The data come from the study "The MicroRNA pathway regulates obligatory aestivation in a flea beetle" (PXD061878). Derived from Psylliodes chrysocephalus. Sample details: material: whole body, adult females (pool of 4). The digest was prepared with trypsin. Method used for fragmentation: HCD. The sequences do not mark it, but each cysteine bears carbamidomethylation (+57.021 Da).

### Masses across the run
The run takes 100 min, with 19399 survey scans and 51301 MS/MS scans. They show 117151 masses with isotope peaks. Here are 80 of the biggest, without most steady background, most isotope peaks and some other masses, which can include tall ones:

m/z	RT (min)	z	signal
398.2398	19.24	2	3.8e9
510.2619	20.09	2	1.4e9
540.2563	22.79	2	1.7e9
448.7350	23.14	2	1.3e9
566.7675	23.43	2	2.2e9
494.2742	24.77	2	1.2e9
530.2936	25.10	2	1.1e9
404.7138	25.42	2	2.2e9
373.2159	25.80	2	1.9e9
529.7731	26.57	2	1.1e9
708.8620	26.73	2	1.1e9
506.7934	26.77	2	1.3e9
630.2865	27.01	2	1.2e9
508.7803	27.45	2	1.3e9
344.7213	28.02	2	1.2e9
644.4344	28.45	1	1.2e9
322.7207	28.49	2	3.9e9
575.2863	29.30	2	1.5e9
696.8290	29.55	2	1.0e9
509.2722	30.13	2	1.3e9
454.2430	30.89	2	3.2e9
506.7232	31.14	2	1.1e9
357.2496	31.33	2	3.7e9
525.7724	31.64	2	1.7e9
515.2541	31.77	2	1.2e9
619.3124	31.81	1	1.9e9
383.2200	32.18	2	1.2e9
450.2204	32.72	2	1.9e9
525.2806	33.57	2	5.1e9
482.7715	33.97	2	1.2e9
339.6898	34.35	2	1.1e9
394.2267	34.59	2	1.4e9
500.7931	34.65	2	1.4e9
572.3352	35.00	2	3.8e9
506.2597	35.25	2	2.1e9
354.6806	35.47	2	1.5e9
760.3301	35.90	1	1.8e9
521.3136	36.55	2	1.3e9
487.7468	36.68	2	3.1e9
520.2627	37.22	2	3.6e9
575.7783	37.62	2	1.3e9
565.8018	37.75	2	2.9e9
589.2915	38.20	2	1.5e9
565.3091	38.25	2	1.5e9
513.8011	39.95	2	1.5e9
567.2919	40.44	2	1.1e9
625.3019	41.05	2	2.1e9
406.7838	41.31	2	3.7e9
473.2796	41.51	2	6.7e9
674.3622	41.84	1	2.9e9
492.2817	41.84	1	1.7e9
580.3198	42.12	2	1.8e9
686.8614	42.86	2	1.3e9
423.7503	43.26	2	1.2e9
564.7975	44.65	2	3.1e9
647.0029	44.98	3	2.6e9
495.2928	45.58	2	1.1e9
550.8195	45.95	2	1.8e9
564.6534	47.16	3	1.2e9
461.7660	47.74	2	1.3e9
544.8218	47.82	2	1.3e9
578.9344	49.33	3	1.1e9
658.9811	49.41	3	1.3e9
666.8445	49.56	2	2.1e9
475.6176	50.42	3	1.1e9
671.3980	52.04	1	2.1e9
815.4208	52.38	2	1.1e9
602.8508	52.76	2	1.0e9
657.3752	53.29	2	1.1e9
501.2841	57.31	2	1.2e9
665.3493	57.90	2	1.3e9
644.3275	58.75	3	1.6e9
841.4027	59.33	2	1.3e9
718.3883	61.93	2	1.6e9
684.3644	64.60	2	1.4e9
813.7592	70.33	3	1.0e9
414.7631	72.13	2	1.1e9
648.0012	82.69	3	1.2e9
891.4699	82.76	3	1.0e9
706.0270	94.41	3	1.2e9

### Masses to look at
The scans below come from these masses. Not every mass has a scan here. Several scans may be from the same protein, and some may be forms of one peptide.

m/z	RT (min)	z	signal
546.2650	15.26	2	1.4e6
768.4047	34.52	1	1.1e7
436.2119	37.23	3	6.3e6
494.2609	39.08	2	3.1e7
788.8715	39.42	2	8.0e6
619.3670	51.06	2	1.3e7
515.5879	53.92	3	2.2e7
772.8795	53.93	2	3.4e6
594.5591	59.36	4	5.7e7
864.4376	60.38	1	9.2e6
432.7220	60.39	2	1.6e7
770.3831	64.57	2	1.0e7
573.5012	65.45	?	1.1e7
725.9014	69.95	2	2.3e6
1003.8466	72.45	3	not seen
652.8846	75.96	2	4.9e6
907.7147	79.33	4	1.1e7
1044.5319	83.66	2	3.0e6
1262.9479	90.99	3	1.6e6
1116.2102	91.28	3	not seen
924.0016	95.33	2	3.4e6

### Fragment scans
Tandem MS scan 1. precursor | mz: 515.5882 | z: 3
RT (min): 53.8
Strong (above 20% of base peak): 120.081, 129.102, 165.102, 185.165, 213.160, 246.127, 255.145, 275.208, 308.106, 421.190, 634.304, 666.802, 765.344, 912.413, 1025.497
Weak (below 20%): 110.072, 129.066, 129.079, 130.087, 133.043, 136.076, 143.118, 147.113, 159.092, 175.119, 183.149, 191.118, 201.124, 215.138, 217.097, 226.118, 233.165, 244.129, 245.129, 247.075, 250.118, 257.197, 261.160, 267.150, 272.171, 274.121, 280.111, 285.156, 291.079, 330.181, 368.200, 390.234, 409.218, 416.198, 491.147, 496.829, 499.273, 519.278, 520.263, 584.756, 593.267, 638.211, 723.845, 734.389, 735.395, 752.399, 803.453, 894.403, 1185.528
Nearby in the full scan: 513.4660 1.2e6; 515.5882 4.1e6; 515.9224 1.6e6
Peak assignments: imm(F) 120.081, y1-H2O 129.102, y1-NH3 130.087, imm(C(cam)) 133.043, y1 147.113, a2 185.165, b2 213.160, int(IF-CO) 233.165, int(DK) 244.129, int(CL-CO) 246.127, int(MD) 247.075, y2-H2O 257.197, int(IF) 261.160, int(CL) 274.121, y2 275.208, int(FC-CO) 280.111, int(FC) 308.106, y3 390.234, int(IFC) 421.190, int(MDED) 491.147, y4 519.278, b4 520.263, y9-NH3^2 584.756, y9^2 593.267, y5 634.304, y10^2 666.802, y6 765.344, y7-H2O 894.403, y7 912.413, y8 1025.497, y9 1185.528
Best match: VIFCLFMDEDKK
Conf.: almost certain
Lower-ranked matches: none
From: Macro domain-containing protein (PSYICH_LOCUS12972, A0A9P0D0W4)

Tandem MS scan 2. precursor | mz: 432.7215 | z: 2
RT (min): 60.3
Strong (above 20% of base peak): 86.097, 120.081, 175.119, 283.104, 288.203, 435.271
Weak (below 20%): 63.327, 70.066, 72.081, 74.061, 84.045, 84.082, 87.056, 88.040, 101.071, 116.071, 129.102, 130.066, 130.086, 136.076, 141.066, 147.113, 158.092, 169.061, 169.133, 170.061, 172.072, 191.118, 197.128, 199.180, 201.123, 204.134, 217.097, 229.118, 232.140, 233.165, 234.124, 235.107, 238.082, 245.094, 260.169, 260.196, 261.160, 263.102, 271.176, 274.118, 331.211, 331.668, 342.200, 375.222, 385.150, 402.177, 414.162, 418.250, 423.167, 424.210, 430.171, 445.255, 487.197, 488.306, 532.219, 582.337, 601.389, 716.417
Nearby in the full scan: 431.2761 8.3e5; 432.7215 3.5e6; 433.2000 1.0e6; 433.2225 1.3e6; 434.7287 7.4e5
Peak assignments: a1 84.045, imm(L/I) 86.097, imm(N) 87.056, imm(Q) 101.071, imm(F) 120.081, a2 141.066, y1-NH3 158.092, b2 169.061, int(GN) 172.072, y1 175.119, int(FL-CO) 233.165, int(FL) 261.160, y2-NH3 271.176, b3 283.104, y2 288.203, a4 402.177, precursor-NH3^2 424.210, b4 430.171, y3 435.271, y4 582.337
Best match: (pyro)-QGNFFLR
Conf.: almost certain
Lower-ranked matches: none
From: Eukaryotic translation initiation factor 3 subunit C (PSYICH_LOCUS3483, A0A9P0CEL0)

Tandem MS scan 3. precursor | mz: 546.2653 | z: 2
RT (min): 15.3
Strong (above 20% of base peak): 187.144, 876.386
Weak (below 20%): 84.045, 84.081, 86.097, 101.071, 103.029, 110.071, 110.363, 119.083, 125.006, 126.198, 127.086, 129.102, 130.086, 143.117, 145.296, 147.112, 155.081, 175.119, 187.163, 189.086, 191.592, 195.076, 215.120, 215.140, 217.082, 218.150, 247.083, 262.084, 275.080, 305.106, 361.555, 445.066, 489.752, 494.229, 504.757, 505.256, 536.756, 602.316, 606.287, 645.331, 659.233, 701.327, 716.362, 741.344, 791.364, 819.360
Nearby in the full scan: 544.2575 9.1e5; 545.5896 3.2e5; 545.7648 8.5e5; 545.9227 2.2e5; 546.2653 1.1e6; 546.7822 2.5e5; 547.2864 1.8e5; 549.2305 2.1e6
Peak assignments: imm(E-H2O) 84.045, imm(K-NH3) 84.081, imm(L/I) 86.097, y1-H2O 129.102, y1-NH3 130.086, y1 147.112, a2 187.144, b2 215.140, y2 218.150, int(GGC) 275.080, y5 505.256, precursor-H2O^2 536.756, y6 602.316, y8 819.360, y9 876.386
Best match: TLGGCPTGEAK as its M+1 isotope
Conf.: almost certain
Lower-ranked matches: none
From: Macro domain-containing protein (PSYICH_LOCUS12972, A0A9P0D0W4)

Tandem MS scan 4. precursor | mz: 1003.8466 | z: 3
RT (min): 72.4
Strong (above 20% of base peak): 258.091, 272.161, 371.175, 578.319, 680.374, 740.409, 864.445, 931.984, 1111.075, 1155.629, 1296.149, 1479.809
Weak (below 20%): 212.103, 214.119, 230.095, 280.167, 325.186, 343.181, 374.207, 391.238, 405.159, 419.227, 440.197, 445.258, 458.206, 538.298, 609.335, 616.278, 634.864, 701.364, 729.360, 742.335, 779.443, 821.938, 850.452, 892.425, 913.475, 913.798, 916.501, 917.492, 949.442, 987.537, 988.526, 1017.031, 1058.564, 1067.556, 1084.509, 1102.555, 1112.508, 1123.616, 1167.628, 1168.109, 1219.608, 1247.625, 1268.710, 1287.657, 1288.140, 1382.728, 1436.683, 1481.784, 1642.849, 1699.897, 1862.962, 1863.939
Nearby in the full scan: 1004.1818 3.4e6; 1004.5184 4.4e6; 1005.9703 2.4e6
Peak assignments: int(PN) 212.103, int(PC-CO) 230.095, int(PC) 258.091, b3 272.161, int(PNL) 325.186, int(PCI) 371.175, int(FPC) 405.159, b4 419.227, int(PCIS) 458.206, y4 538.298, y11^2 578.319, y5 609.335, int(PCISTG) 616.278, y12^2 634.864, y6 680.374, y14^2 740.409, y7 779.443, y15^2 821.938, y16^2 850.452, y8 916.501, y17^2 931.984, y9 987.537, y18^2 988.526, y19^2 1017.031, y10 1058.564, y20^2 1067.556, y21-NH3^2 1102.555, y21^2 1111.075, y11 1155.629, y22^2 1167.628, y23^2 1247.625, y12 1268.710, y24-NH3^2 1287.657, y24^2 1296.149, y14 1479.809, y16 1699.897, y17 1862.962
Best match: SIAFPCISTGIYGYPNLPAAHVAAYTVR
Conf.: almost certain
Lower-ranked matches: none
From: Macro domain-containing protein (PSYICH_LOCUS12972, A0A9P0D0W4)

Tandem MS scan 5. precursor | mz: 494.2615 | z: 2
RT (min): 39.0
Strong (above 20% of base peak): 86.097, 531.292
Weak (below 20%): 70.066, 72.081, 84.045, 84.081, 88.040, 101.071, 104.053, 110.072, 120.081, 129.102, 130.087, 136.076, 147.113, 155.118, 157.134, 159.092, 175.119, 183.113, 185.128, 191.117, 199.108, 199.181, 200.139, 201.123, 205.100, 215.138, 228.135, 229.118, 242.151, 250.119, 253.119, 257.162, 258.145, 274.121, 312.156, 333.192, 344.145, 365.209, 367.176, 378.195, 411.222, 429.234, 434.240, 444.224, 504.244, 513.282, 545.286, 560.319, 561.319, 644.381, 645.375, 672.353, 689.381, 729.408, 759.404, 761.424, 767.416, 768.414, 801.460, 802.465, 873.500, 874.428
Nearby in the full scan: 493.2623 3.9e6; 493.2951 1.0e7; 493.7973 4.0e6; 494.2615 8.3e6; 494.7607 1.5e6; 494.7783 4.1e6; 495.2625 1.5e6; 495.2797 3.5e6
Peak assignments: imm(P) 70.066, imm(K-NH3) 84.081, imm(L/I) 86.097, imm(D) 88.040, y1-H2O 129.102, y1-NH3 130.087, y1 147.113, imm(W) 159.092, int(PT) 199.108, a2 201.123, b2 229.118, y2 333.192, b3 344.145, y3 434.240, y4-H2O 513.282, y4 531.292, y5 644.381, y6 759.404, y7 874.428
Best match: LDDIPTWK
Conf.: almost certain
Lower-ranked matches: none
From: Macro domain-containing protein (PSYICH_LOCUS12972, A0A9P0D0W4)

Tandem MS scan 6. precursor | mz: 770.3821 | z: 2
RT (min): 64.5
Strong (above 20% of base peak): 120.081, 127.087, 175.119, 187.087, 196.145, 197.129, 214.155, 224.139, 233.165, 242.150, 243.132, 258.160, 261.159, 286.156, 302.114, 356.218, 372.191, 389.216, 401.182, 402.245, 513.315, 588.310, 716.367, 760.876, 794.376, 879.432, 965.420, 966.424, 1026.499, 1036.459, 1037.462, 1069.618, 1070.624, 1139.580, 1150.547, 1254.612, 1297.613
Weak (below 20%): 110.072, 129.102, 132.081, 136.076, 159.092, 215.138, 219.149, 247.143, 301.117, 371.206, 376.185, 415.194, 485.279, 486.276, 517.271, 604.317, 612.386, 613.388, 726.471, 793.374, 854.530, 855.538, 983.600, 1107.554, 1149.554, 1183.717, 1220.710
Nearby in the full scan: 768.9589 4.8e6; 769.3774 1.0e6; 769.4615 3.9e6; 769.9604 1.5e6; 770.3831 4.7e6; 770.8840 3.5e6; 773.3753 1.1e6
Peak assignments: imm(F) 120.081, imm(Y) 136.076, imm(W) 159.092, y1 175.119, a2 258.160, b2 286.156, int(DLF) 376.185, b3 401.182, y3 402.245, int(WDL) 415.194, y4 517.271, y5 588.310, y6 716.367, y7 879.432, y8 1026.499, y9 1139.580, y10 1254.612
Best match: VWDLFYQADQVR
Conf.: almost certain
Lower-ranked matches: none
From: Eukaryotic translation initiation factor 3 subunit C (PSYICH_LOCUS3483, A0A9P0CEL0)

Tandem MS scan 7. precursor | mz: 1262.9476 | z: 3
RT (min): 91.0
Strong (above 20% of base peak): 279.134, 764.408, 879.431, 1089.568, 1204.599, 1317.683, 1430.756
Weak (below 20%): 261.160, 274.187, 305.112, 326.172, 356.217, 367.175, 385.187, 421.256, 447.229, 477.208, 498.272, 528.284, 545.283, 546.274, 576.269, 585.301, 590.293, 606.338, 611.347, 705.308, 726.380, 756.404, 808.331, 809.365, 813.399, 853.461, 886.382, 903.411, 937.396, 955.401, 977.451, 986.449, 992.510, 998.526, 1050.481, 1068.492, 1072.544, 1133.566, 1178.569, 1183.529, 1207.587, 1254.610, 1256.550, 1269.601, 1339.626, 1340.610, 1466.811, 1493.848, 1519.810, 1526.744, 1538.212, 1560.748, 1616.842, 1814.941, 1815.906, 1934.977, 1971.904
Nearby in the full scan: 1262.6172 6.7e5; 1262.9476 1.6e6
Peak assignments: b2 261.160, y2 274.187, int(IDP) 326.172, int(PTW-H2O) 367.175, int(PTW) 385.187, y3 421.256, b4 447.229, int(PTWI) 498.272, int(WIID) 528.284, y10^2 545.283, b5 576.269, y5 606.338, b6 705.308, int(PTWIID) 726.380, y7 764.408, y8 879.431, b8-H2O 937.396, b8 955.401, y9 992.510, b9-H2O 1050.481, b9 1068.492, y10-NH3 1072.544, y10 1089.568, b10 1183.529, y11 1204.599, y12 1317.683, b12 1339.626, y13 1430.756, y14 1616.842, y16 1814.941
Best match: FIGEEESYIN(deam)GVSELTNSPTWIIDPIDGTANFVR as its M+2 isotope
Conf.: highly likely
Lower-ranked matches: none
From: Inositol-1-monophosphatase (PSYICH_LOCUS10373, A0A9P0D358)

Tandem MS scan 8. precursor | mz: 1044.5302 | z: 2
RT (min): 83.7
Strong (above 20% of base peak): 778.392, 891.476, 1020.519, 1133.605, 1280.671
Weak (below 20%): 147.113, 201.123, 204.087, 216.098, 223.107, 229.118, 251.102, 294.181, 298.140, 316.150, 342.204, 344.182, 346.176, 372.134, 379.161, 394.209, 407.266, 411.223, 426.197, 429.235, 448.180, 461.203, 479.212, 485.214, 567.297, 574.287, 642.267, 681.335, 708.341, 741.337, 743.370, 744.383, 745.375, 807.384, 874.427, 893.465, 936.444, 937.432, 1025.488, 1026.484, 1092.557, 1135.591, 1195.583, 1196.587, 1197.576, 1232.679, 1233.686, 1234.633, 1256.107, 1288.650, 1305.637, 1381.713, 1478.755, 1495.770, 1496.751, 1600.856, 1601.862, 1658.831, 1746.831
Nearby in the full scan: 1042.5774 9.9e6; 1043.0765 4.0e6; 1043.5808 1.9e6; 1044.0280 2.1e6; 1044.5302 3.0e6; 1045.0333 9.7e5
Peak assignments: y1 147.113, a2 201.123, int(NT) 216.098, int(SY-CO) 223.107, b2 229.118, int(SY) 251.102, y2 294.181, int(DIS-H2O) 298.140, int(DIS) 316.150, b3 342.204, int(PNC) 372.134, int(YNT) 379.161, y3 407.266, b4-H2O 411.223, b4 429.235, int(DISY) 479.212, int(LPNC) 485.214, y4 567.297, b5-H2O 574.287, y5 681.335, y6 778.392, b7 807.384, y7 891.476, b8-H2O 936.444, b8-NH3 937.432, y8 1020.519, y9 1133.605, b10 1196.587, y10 1280.671, y11 1381.713, y12 1495.770, y13 1658.831
Best match: LDISYNTFIELPNCIFK as its M+1 isotope
Conf.: almost certain
Lower-ranked matches: none
From: Disease resistance R13L4/SHOC-2-like LRR domain-containing protein (PSYICH_LOCUS9875, A0A9P0GH71)

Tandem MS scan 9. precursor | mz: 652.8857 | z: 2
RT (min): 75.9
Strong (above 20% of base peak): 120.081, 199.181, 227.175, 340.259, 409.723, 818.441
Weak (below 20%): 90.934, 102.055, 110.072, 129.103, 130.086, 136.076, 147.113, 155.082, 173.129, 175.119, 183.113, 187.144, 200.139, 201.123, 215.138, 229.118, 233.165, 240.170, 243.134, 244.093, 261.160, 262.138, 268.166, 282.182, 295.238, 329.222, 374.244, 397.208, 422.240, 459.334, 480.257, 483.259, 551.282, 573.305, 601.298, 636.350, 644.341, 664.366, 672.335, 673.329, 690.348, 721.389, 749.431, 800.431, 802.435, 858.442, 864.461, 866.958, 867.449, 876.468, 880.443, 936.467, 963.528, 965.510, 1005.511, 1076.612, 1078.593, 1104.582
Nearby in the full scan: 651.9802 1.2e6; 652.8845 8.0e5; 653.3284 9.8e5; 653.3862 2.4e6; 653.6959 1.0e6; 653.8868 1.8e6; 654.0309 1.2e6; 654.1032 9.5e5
Peak assignments: imm(E) 102.055, imm(F) 120.081, y1-H2O 129.103, y1-NH3 130.086, y1 147.113, int(PG) 155.082, a2 199.181, y2-H2O 200.139, y2-NH3 201.123, int(IE-CO) 215.138, b2 227.175, int(LF-CO) 233.165, int(IE) 243.134, int(LF) 261.160, int(PGI) 268.166, b3 340.259, int(LLF) 374.244, int(PGIE) 397.208, y8^2 409.723, y4 422.240, y9^2 483.259, y5 551.282, int(PGIEGF) 601.298, y6 664.366, y7 721.389, y8-H2O 800.431, y8 818.441, y9 965.510, y10 1078.593
Best match: ILLFPGIEGFAK
Conf.: almost certain
Lower-ranked matches: none
From: Uncharacterized protein (PSYICH_LOCUS366, A0A9P0G6K5)
Probable second peptide in the scan: IIEYLNHLVDLGVTGFR, 3+, precursor 653.69. Ions: y1 175.119, y4 480.257, y6 636.350, y7 749.431, y8 864.461, y9 963.528, y10 1076.612

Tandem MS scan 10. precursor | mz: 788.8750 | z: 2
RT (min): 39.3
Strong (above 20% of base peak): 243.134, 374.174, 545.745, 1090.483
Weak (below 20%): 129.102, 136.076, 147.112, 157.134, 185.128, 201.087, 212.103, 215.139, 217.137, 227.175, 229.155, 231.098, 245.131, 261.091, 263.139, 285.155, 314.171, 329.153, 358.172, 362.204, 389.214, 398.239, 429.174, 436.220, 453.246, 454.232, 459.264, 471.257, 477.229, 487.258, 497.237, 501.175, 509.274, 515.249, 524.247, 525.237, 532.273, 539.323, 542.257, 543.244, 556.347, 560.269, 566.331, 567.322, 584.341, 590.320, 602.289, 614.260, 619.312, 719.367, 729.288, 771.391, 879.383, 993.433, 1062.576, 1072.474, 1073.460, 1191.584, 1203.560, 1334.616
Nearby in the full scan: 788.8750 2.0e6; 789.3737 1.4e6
Peak assignments: y1-H2O 129.102, y1 147.112, int(PN) 212.103, a2 215.139, int(ML-CO) 217.137, b2 243.134, int(ML) 245.131, int(EM) 261.091, y3 362.204, b3 374.174, a4 459.264, y4 477.229, b4 487.258, int(PNCE) 501.175, y9^2 545.745, y5 590.320, y10^2 602.289, int(PNCEI) 614.260, y6 719.367, int(PNCEID) 729.288, y7 879.383, y8 993.433, y9-H2O 1072.474, y9-NH3 1073.460, y9 1090.483, y10 1203.560, y11 1334.616
Best match: IEMLPNCEIDNTK
Conf.: almost certain
Lower-ranked matches: none
From: Macro domain-containing protein (PSYICH_LOCUS12972, A0A9P0D0W4)

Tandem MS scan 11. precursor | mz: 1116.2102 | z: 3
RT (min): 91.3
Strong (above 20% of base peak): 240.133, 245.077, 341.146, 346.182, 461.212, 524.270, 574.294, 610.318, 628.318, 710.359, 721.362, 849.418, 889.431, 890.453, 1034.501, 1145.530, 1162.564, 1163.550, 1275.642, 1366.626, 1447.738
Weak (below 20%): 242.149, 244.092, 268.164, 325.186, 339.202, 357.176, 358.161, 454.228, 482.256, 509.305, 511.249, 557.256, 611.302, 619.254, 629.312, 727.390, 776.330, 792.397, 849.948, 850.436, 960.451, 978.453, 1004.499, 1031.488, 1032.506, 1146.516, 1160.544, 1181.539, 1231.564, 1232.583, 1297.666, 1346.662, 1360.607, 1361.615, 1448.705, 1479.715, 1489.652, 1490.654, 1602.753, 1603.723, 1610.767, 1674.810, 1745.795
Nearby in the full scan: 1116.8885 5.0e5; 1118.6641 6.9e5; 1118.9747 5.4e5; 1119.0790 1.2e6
Peak assignments: int(IQ) 242.149, int(NE) 244.092, b3-H2O 341.146, y3 346.182, int(NEL) 357.176, b4-H2O 454.228, y4 461.212, b5-H2O 511.249, y5 574.294, b6-H2O 610.318, b6-NH3 611.302, int(PFMNE) 619.254, b6 628.318, b7-NH3 710.359, y6 721.362, b7 727.390, y7 792.397, y8 849.418, b8 890.453, y9-NH3 960.451, b9 1004.499, y10 1034.501, y11-NH3 1145.530, y11 1162.564, y12 1275.642, y13 1346.662, y14 1447.738, y15 1610.767
Best match: EQTLGVVYNPFMNELYTAIQGQGAFLN(deam)GNR as its M+1 isotope
Conf.: about even
Lower-ranked matches: none
From: Inositol-1-monophosphatase (PSYICH_LOCUS10373, A0A9P0D358), if the peptide is right

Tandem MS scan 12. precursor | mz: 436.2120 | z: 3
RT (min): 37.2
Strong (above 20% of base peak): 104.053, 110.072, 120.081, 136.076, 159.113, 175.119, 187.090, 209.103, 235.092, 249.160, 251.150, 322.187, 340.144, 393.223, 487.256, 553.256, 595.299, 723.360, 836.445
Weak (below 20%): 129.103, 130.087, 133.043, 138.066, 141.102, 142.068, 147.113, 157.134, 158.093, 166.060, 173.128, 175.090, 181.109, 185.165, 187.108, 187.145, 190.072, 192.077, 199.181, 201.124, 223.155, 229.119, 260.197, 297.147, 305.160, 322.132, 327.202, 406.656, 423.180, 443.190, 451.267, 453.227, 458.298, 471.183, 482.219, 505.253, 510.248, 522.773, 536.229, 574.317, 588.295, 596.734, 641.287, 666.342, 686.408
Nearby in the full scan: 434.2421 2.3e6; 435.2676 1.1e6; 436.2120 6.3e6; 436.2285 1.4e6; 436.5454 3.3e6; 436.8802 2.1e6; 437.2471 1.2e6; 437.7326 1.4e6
Peak assignments: imm(M) 104.053, imm(H) 110.072, imm(F) 120.081, imm(C(cam)) 133.043, y1-NH3 158.093, y1 175.119, int(AH-CO) 181.109, int(AH) 209.103, int(HL-CO) 223.155, a2 235.092, int(HL) 251.150, y2-NH3 305.160, y2 322.187, int(MAH) 340.144, y3 393.223, a4 443.190, int(MAHL) 453.227, b4 471.183, y8^2 487.256, y9^2 522.773, y4-NH3 536.229, y4 553.256, y10^2 588.295, b6 641.287, y5 666.342, y6 723.360, y7 836.445
Best match: MMAHLGLCAFR
Conf.: almost certain
Lower-ranked matches: none
From: Eukaryotic translation initiation factor 3 subunit C (PSYICH_LOCUS3483, A0A9P0CEL0)

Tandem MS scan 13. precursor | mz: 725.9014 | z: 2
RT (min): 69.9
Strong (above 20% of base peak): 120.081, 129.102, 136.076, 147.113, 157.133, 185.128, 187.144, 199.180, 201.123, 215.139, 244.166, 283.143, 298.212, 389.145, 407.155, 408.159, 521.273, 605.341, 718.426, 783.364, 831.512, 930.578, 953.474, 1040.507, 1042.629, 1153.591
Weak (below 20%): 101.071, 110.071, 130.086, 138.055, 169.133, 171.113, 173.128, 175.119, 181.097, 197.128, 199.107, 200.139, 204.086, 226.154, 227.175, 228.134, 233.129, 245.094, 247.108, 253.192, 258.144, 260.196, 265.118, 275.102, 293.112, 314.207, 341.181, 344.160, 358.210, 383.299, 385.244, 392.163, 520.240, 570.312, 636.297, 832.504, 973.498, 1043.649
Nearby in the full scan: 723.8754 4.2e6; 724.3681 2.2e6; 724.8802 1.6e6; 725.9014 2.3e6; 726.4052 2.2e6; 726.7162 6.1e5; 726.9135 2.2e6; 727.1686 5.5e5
Peak assignments: imm(F) 120.081, y1-H2O 129.102, y1-NH3 130.086, imm(Y) 136.076, y1 147.113, a2 157.133, int(GI) 171.113, int(IS-CO) 173.128, b2 185.128, int(II-CO) 199.180, int(IS) 201.123, y2-H2O 226.154, int(II) 227.175, y2 244.166, int(ISG) 258.144, b3 298.212, int(IIS) 314.207, y3-NH3 341.181, y3 358.210, int(AIIS) 385.244, y4 521.273, y5 636.297, y6 783.364, y8 953.474, y9 1040.507, y10 1153.591
Best match: LAIISGIFDYNPK
Conf.: almost certain
Lower-ranked matches: none
From: Eukaryotic translation initiation factor 3 subunit C (PSYICH_LOCUS3483, A0A9P0CEL0)

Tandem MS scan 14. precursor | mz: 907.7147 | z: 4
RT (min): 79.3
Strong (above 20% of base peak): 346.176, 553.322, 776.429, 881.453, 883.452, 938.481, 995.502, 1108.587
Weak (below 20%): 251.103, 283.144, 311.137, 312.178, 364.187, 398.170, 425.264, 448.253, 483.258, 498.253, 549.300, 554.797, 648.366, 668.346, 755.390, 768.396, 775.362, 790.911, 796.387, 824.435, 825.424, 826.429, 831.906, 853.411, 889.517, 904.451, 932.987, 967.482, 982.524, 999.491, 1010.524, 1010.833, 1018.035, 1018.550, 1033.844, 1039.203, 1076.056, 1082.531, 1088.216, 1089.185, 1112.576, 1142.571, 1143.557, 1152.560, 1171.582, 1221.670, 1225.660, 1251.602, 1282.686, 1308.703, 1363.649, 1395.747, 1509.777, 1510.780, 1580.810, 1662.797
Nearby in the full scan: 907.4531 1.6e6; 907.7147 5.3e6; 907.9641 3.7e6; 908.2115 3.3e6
Peak assignments: int(SY) 251.103, int(YF-CO) 283.144, int(YF) 311.137, y2 312.178, b3-H2O 346.176, b3 364.187, int(SYF) 398.170, y3 425.264, y11^2 498.253, y5 553.322, y12^2 554.797, y6 668.346, y16^2 755.390, y17^2 790.911, b14^2 796.387, y8 824.435, y18^2 826.429, b15^2 831.906, y9 881.453, y19^2 883.452, y20^2 932.987, y10 938.481, y21^2 982.524, y11 995.502, y22^2 1018.035, y32^3 1039.203, y33^3 1088.216, y12 1108.587, y34^3 1142.571, y35^3 1171.582, y13 1221.670, y14 1308.703, b12 1363.649, y15 1395.747, y16 1509.777, y16 13C 1510.780, y17 1580.810, b15 1662.797
Best match: ISYFSGDITHLEIDAVVNAANSSLLGGGGVDGAIHR as its M+2 isotope
Conf.: almost certain
Lower-ranked matches: none
From: Macro domain-containing protein (PSYICH_LOCUS12972, A0A9P0D0W4)

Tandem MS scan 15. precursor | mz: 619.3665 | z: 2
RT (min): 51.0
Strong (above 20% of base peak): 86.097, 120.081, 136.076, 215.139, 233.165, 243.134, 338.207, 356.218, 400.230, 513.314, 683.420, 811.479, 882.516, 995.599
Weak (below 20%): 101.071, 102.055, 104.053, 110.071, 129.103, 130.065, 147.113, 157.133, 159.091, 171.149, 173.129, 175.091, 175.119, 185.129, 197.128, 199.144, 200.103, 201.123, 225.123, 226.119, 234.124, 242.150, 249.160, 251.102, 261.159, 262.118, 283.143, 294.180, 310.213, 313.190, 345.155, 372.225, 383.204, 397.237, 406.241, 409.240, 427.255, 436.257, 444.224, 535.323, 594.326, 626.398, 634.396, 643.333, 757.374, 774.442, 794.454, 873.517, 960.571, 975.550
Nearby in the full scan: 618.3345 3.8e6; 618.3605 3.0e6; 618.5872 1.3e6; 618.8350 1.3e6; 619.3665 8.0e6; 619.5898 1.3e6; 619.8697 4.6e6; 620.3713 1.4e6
Peak assignments: imm(L/I) 86.097, imm(Q) 101.071, a1 102.055, int(LA-CO) 157.133, y1 175.119, int(LA) 185.129, int(AQ) 200.103, a2 215.139, b2-H2O 225.123, int(PQ) 226.119, b2 243.134, int(LAQ) 313.190, b3-H2O 338.207, b3 356.218, y3-NH3 383.204, y3 400.230, y7^2 406.241, b4-H2O 409.240, b4 427.255, y4 513.314, b6-H2O 594.326, y5 626.398, y6 683.420, y7-NH3 794.454, y7 811.479, y8 882.516, y9 995.599
Best match: ELLAQGLLPQR
Conf.: almost certain
Lower-ranked matches: none
From: Eukaryotic translation initiation factor 3 subunit C (PSYICH_LOCUS3483, A0A9P0CEL0)

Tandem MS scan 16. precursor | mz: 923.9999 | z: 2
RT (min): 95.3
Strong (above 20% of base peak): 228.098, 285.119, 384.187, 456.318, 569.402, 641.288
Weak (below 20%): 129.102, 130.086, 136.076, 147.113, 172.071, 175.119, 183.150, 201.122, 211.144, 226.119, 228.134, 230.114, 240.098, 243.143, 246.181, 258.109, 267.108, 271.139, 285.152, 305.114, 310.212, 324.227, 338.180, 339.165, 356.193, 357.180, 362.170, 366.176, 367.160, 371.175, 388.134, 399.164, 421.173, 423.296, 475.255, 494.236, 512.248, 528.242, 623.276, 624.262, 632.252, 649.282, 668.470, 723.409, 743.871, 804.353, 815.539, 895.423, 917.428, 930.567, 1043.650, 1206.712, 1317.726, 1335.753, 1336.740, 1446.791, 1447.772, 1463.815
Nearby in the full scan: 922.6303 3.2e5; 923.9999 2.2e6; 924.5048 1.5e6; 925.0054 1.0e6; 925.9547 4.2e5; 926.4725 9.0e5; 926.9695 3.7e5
Peak assignments: y1-H2O 129.102, y1-NH3 130.086, imm(Y) 136.076, y1 147.113, int(NG) 172.071, int(LP-CO) 183.150, int(LP) 211.144, b2 228.098, int(VQ) 228.134, int(QE-CO) 230.114, int(QE-H2O) 240.098, y2 246.181, int(QE) 258.109, b3-H2O 267.108, int(NGV) 271.139, b3 285.119, int(VLP) 310.212, int(LPL) 324.227, a4 356.193, int(DFV) 362.170, b4-H2O 366.176, b4-NH3 367.160, b4 384.187, int(QEY) 421.173, int(VLPL) 423.296, y4 456.318, int(LDFV) 475.255, b5-H2O 494.236, b5 512.248, y5 569.402, b6-H2O 623.276, b6-NH3 624.262, b6 641.288, y6 668.470, y12-H2O^2 723.409, b7 804.353, y7 815.539, b8 917.428, y8 930.567, y9 1043.650, y10 1206.712, y11 1335.753, y12-NH3 1446.791, y12 1463.815
Best match: (ac)-ANGVQEYLDFVLPLVK
Conf.: almost certain
Lower-ranked matches: none
From: Inositol-1-monophosphatase (PSYICH_LOCUS10373, A0A9P0D358)

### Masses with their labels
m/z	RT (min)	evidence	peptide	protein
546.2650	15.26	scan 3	TLGGCPTGEAK as its M+1 isotope	Macro domain-containing protein (A0A9P0D0W4)
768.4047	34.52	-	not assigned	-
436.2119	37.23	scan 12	MMAHLGLCAFR	Eukaryotic translation initiation factor 3 subunit C (A0A9P0CEL0)
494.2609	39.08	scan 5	LDDIPTWK	Macro domain-containing protein (A0A9P0D0W4)
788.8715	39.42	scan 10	IEMLPNCEIDNTK	Macro domain-containing protein (A0A9P0D0W4)
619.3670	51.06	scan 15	ELLAQGLLPQR	Eukaryotic translation initiation factor 3 subunit C (A0A9P0CEL0)
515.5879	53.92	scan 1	VIFCLFMDEDKK	Macro domain-containing protein (A0A9P0D0W4)
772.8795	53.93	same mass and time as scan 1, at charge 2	VIFCLFMDEDKK	Macro domain-containing protein (A0A9P0D0W4)
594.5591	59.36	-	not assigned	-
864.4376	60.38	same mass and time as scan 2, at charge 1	(pyro)-QGNFFLR	Eukaryotic translation initiation factor 3 subunit C (A0A9P0CEL0)
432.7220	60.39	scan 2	(pyro)-QGNFFLR	Eukaryotic translation initiation factor 3 subunit C (A0A9P0CEL0)
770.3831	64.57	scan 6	VWDLFYQADQVR	Eukaryotic translation initiation factor 3 subunit C (A0A9P0CEL0)
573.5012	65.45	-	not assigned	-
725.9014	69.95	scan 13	LAIISGIFDYNPK	Eukaryotic translation initiation factor 3 subunit C (A0A9P0CEL0)
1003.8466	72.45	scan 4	SIAFPCISTGIYGYPNLPAAHVAAYTVR	Macro domain-containing protein (A0A9P0D0W4)
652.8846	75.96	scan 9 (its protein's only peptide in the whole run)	ILLFPGIEGFAK	Uncharacterized protein (A0A9P0G6K5) (rests on one peptide)
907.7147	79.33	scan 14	ISYFSGDITHLEIDAVVNAANSSLLGGGGVDGAIHR as its M+2 isotope	Macro domain-containing protein (A0A9P0D0W4)
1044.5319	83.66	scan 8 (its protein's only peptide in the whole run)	LDISYNTFIELPNCIFK as its M+1 isotope	Disease resistance R13L4/SHOC-2-like LRR domain-containing protein (A0A9P0GH71) (rests on one peptide)
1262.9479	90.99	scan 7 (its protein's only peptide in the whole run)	FIGEEESYIN(deam)GVSELTNSPTWIIDPIDGTANFVR as its M+2 isotope	Inositol-1-monophosphatase (A0A9P0D358) (rests on one peptide)
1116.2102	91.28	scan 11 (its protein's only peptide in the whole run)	EQTLGVVYNPFMNELYTAIQGQGAFLN(deam)GNR as its M+1 isotope (uncertain)	Inositol-1-monophosphatase (A0A9P0D358), if the peptide is right (rests on one peptide)
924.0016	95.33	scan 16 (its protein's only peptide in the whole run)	(ac)-ANGVQEYLDFVLPLVK	Inositol-1-monophosphatase (A0A9P0D358) (rests on one peptide)

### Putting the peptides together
- Scans 1, 3, 4, 5, 10 and 14: 6 peptides of Macro domain-containing protein (PSYICH_LOCUS12972, A0A9P0D0W4). These scans cover residues 28-35, 47-59, 67-102, 114-124, 168-195 and 208-219 of its 232 residues.
- Scans 2, 6, 12, 13 and 15: 5 peptides of Eukaryotic translation initiation factor 3 subunit C (PSYICH_LOCUS3483, A0A9P0CEL0). These scans cover residues 358-370, 583-593, 615-625, 736-747 and 849-855 of its 896 residues.
- Scans 7 and 16: 2 peptides of Inositol-1-monophosphatase (PSYICH_LOCUS10373, A0A9P0D358). These scans cover residues 2-17 and 65-98 of its 282 residues. Scan 11 may belong here too.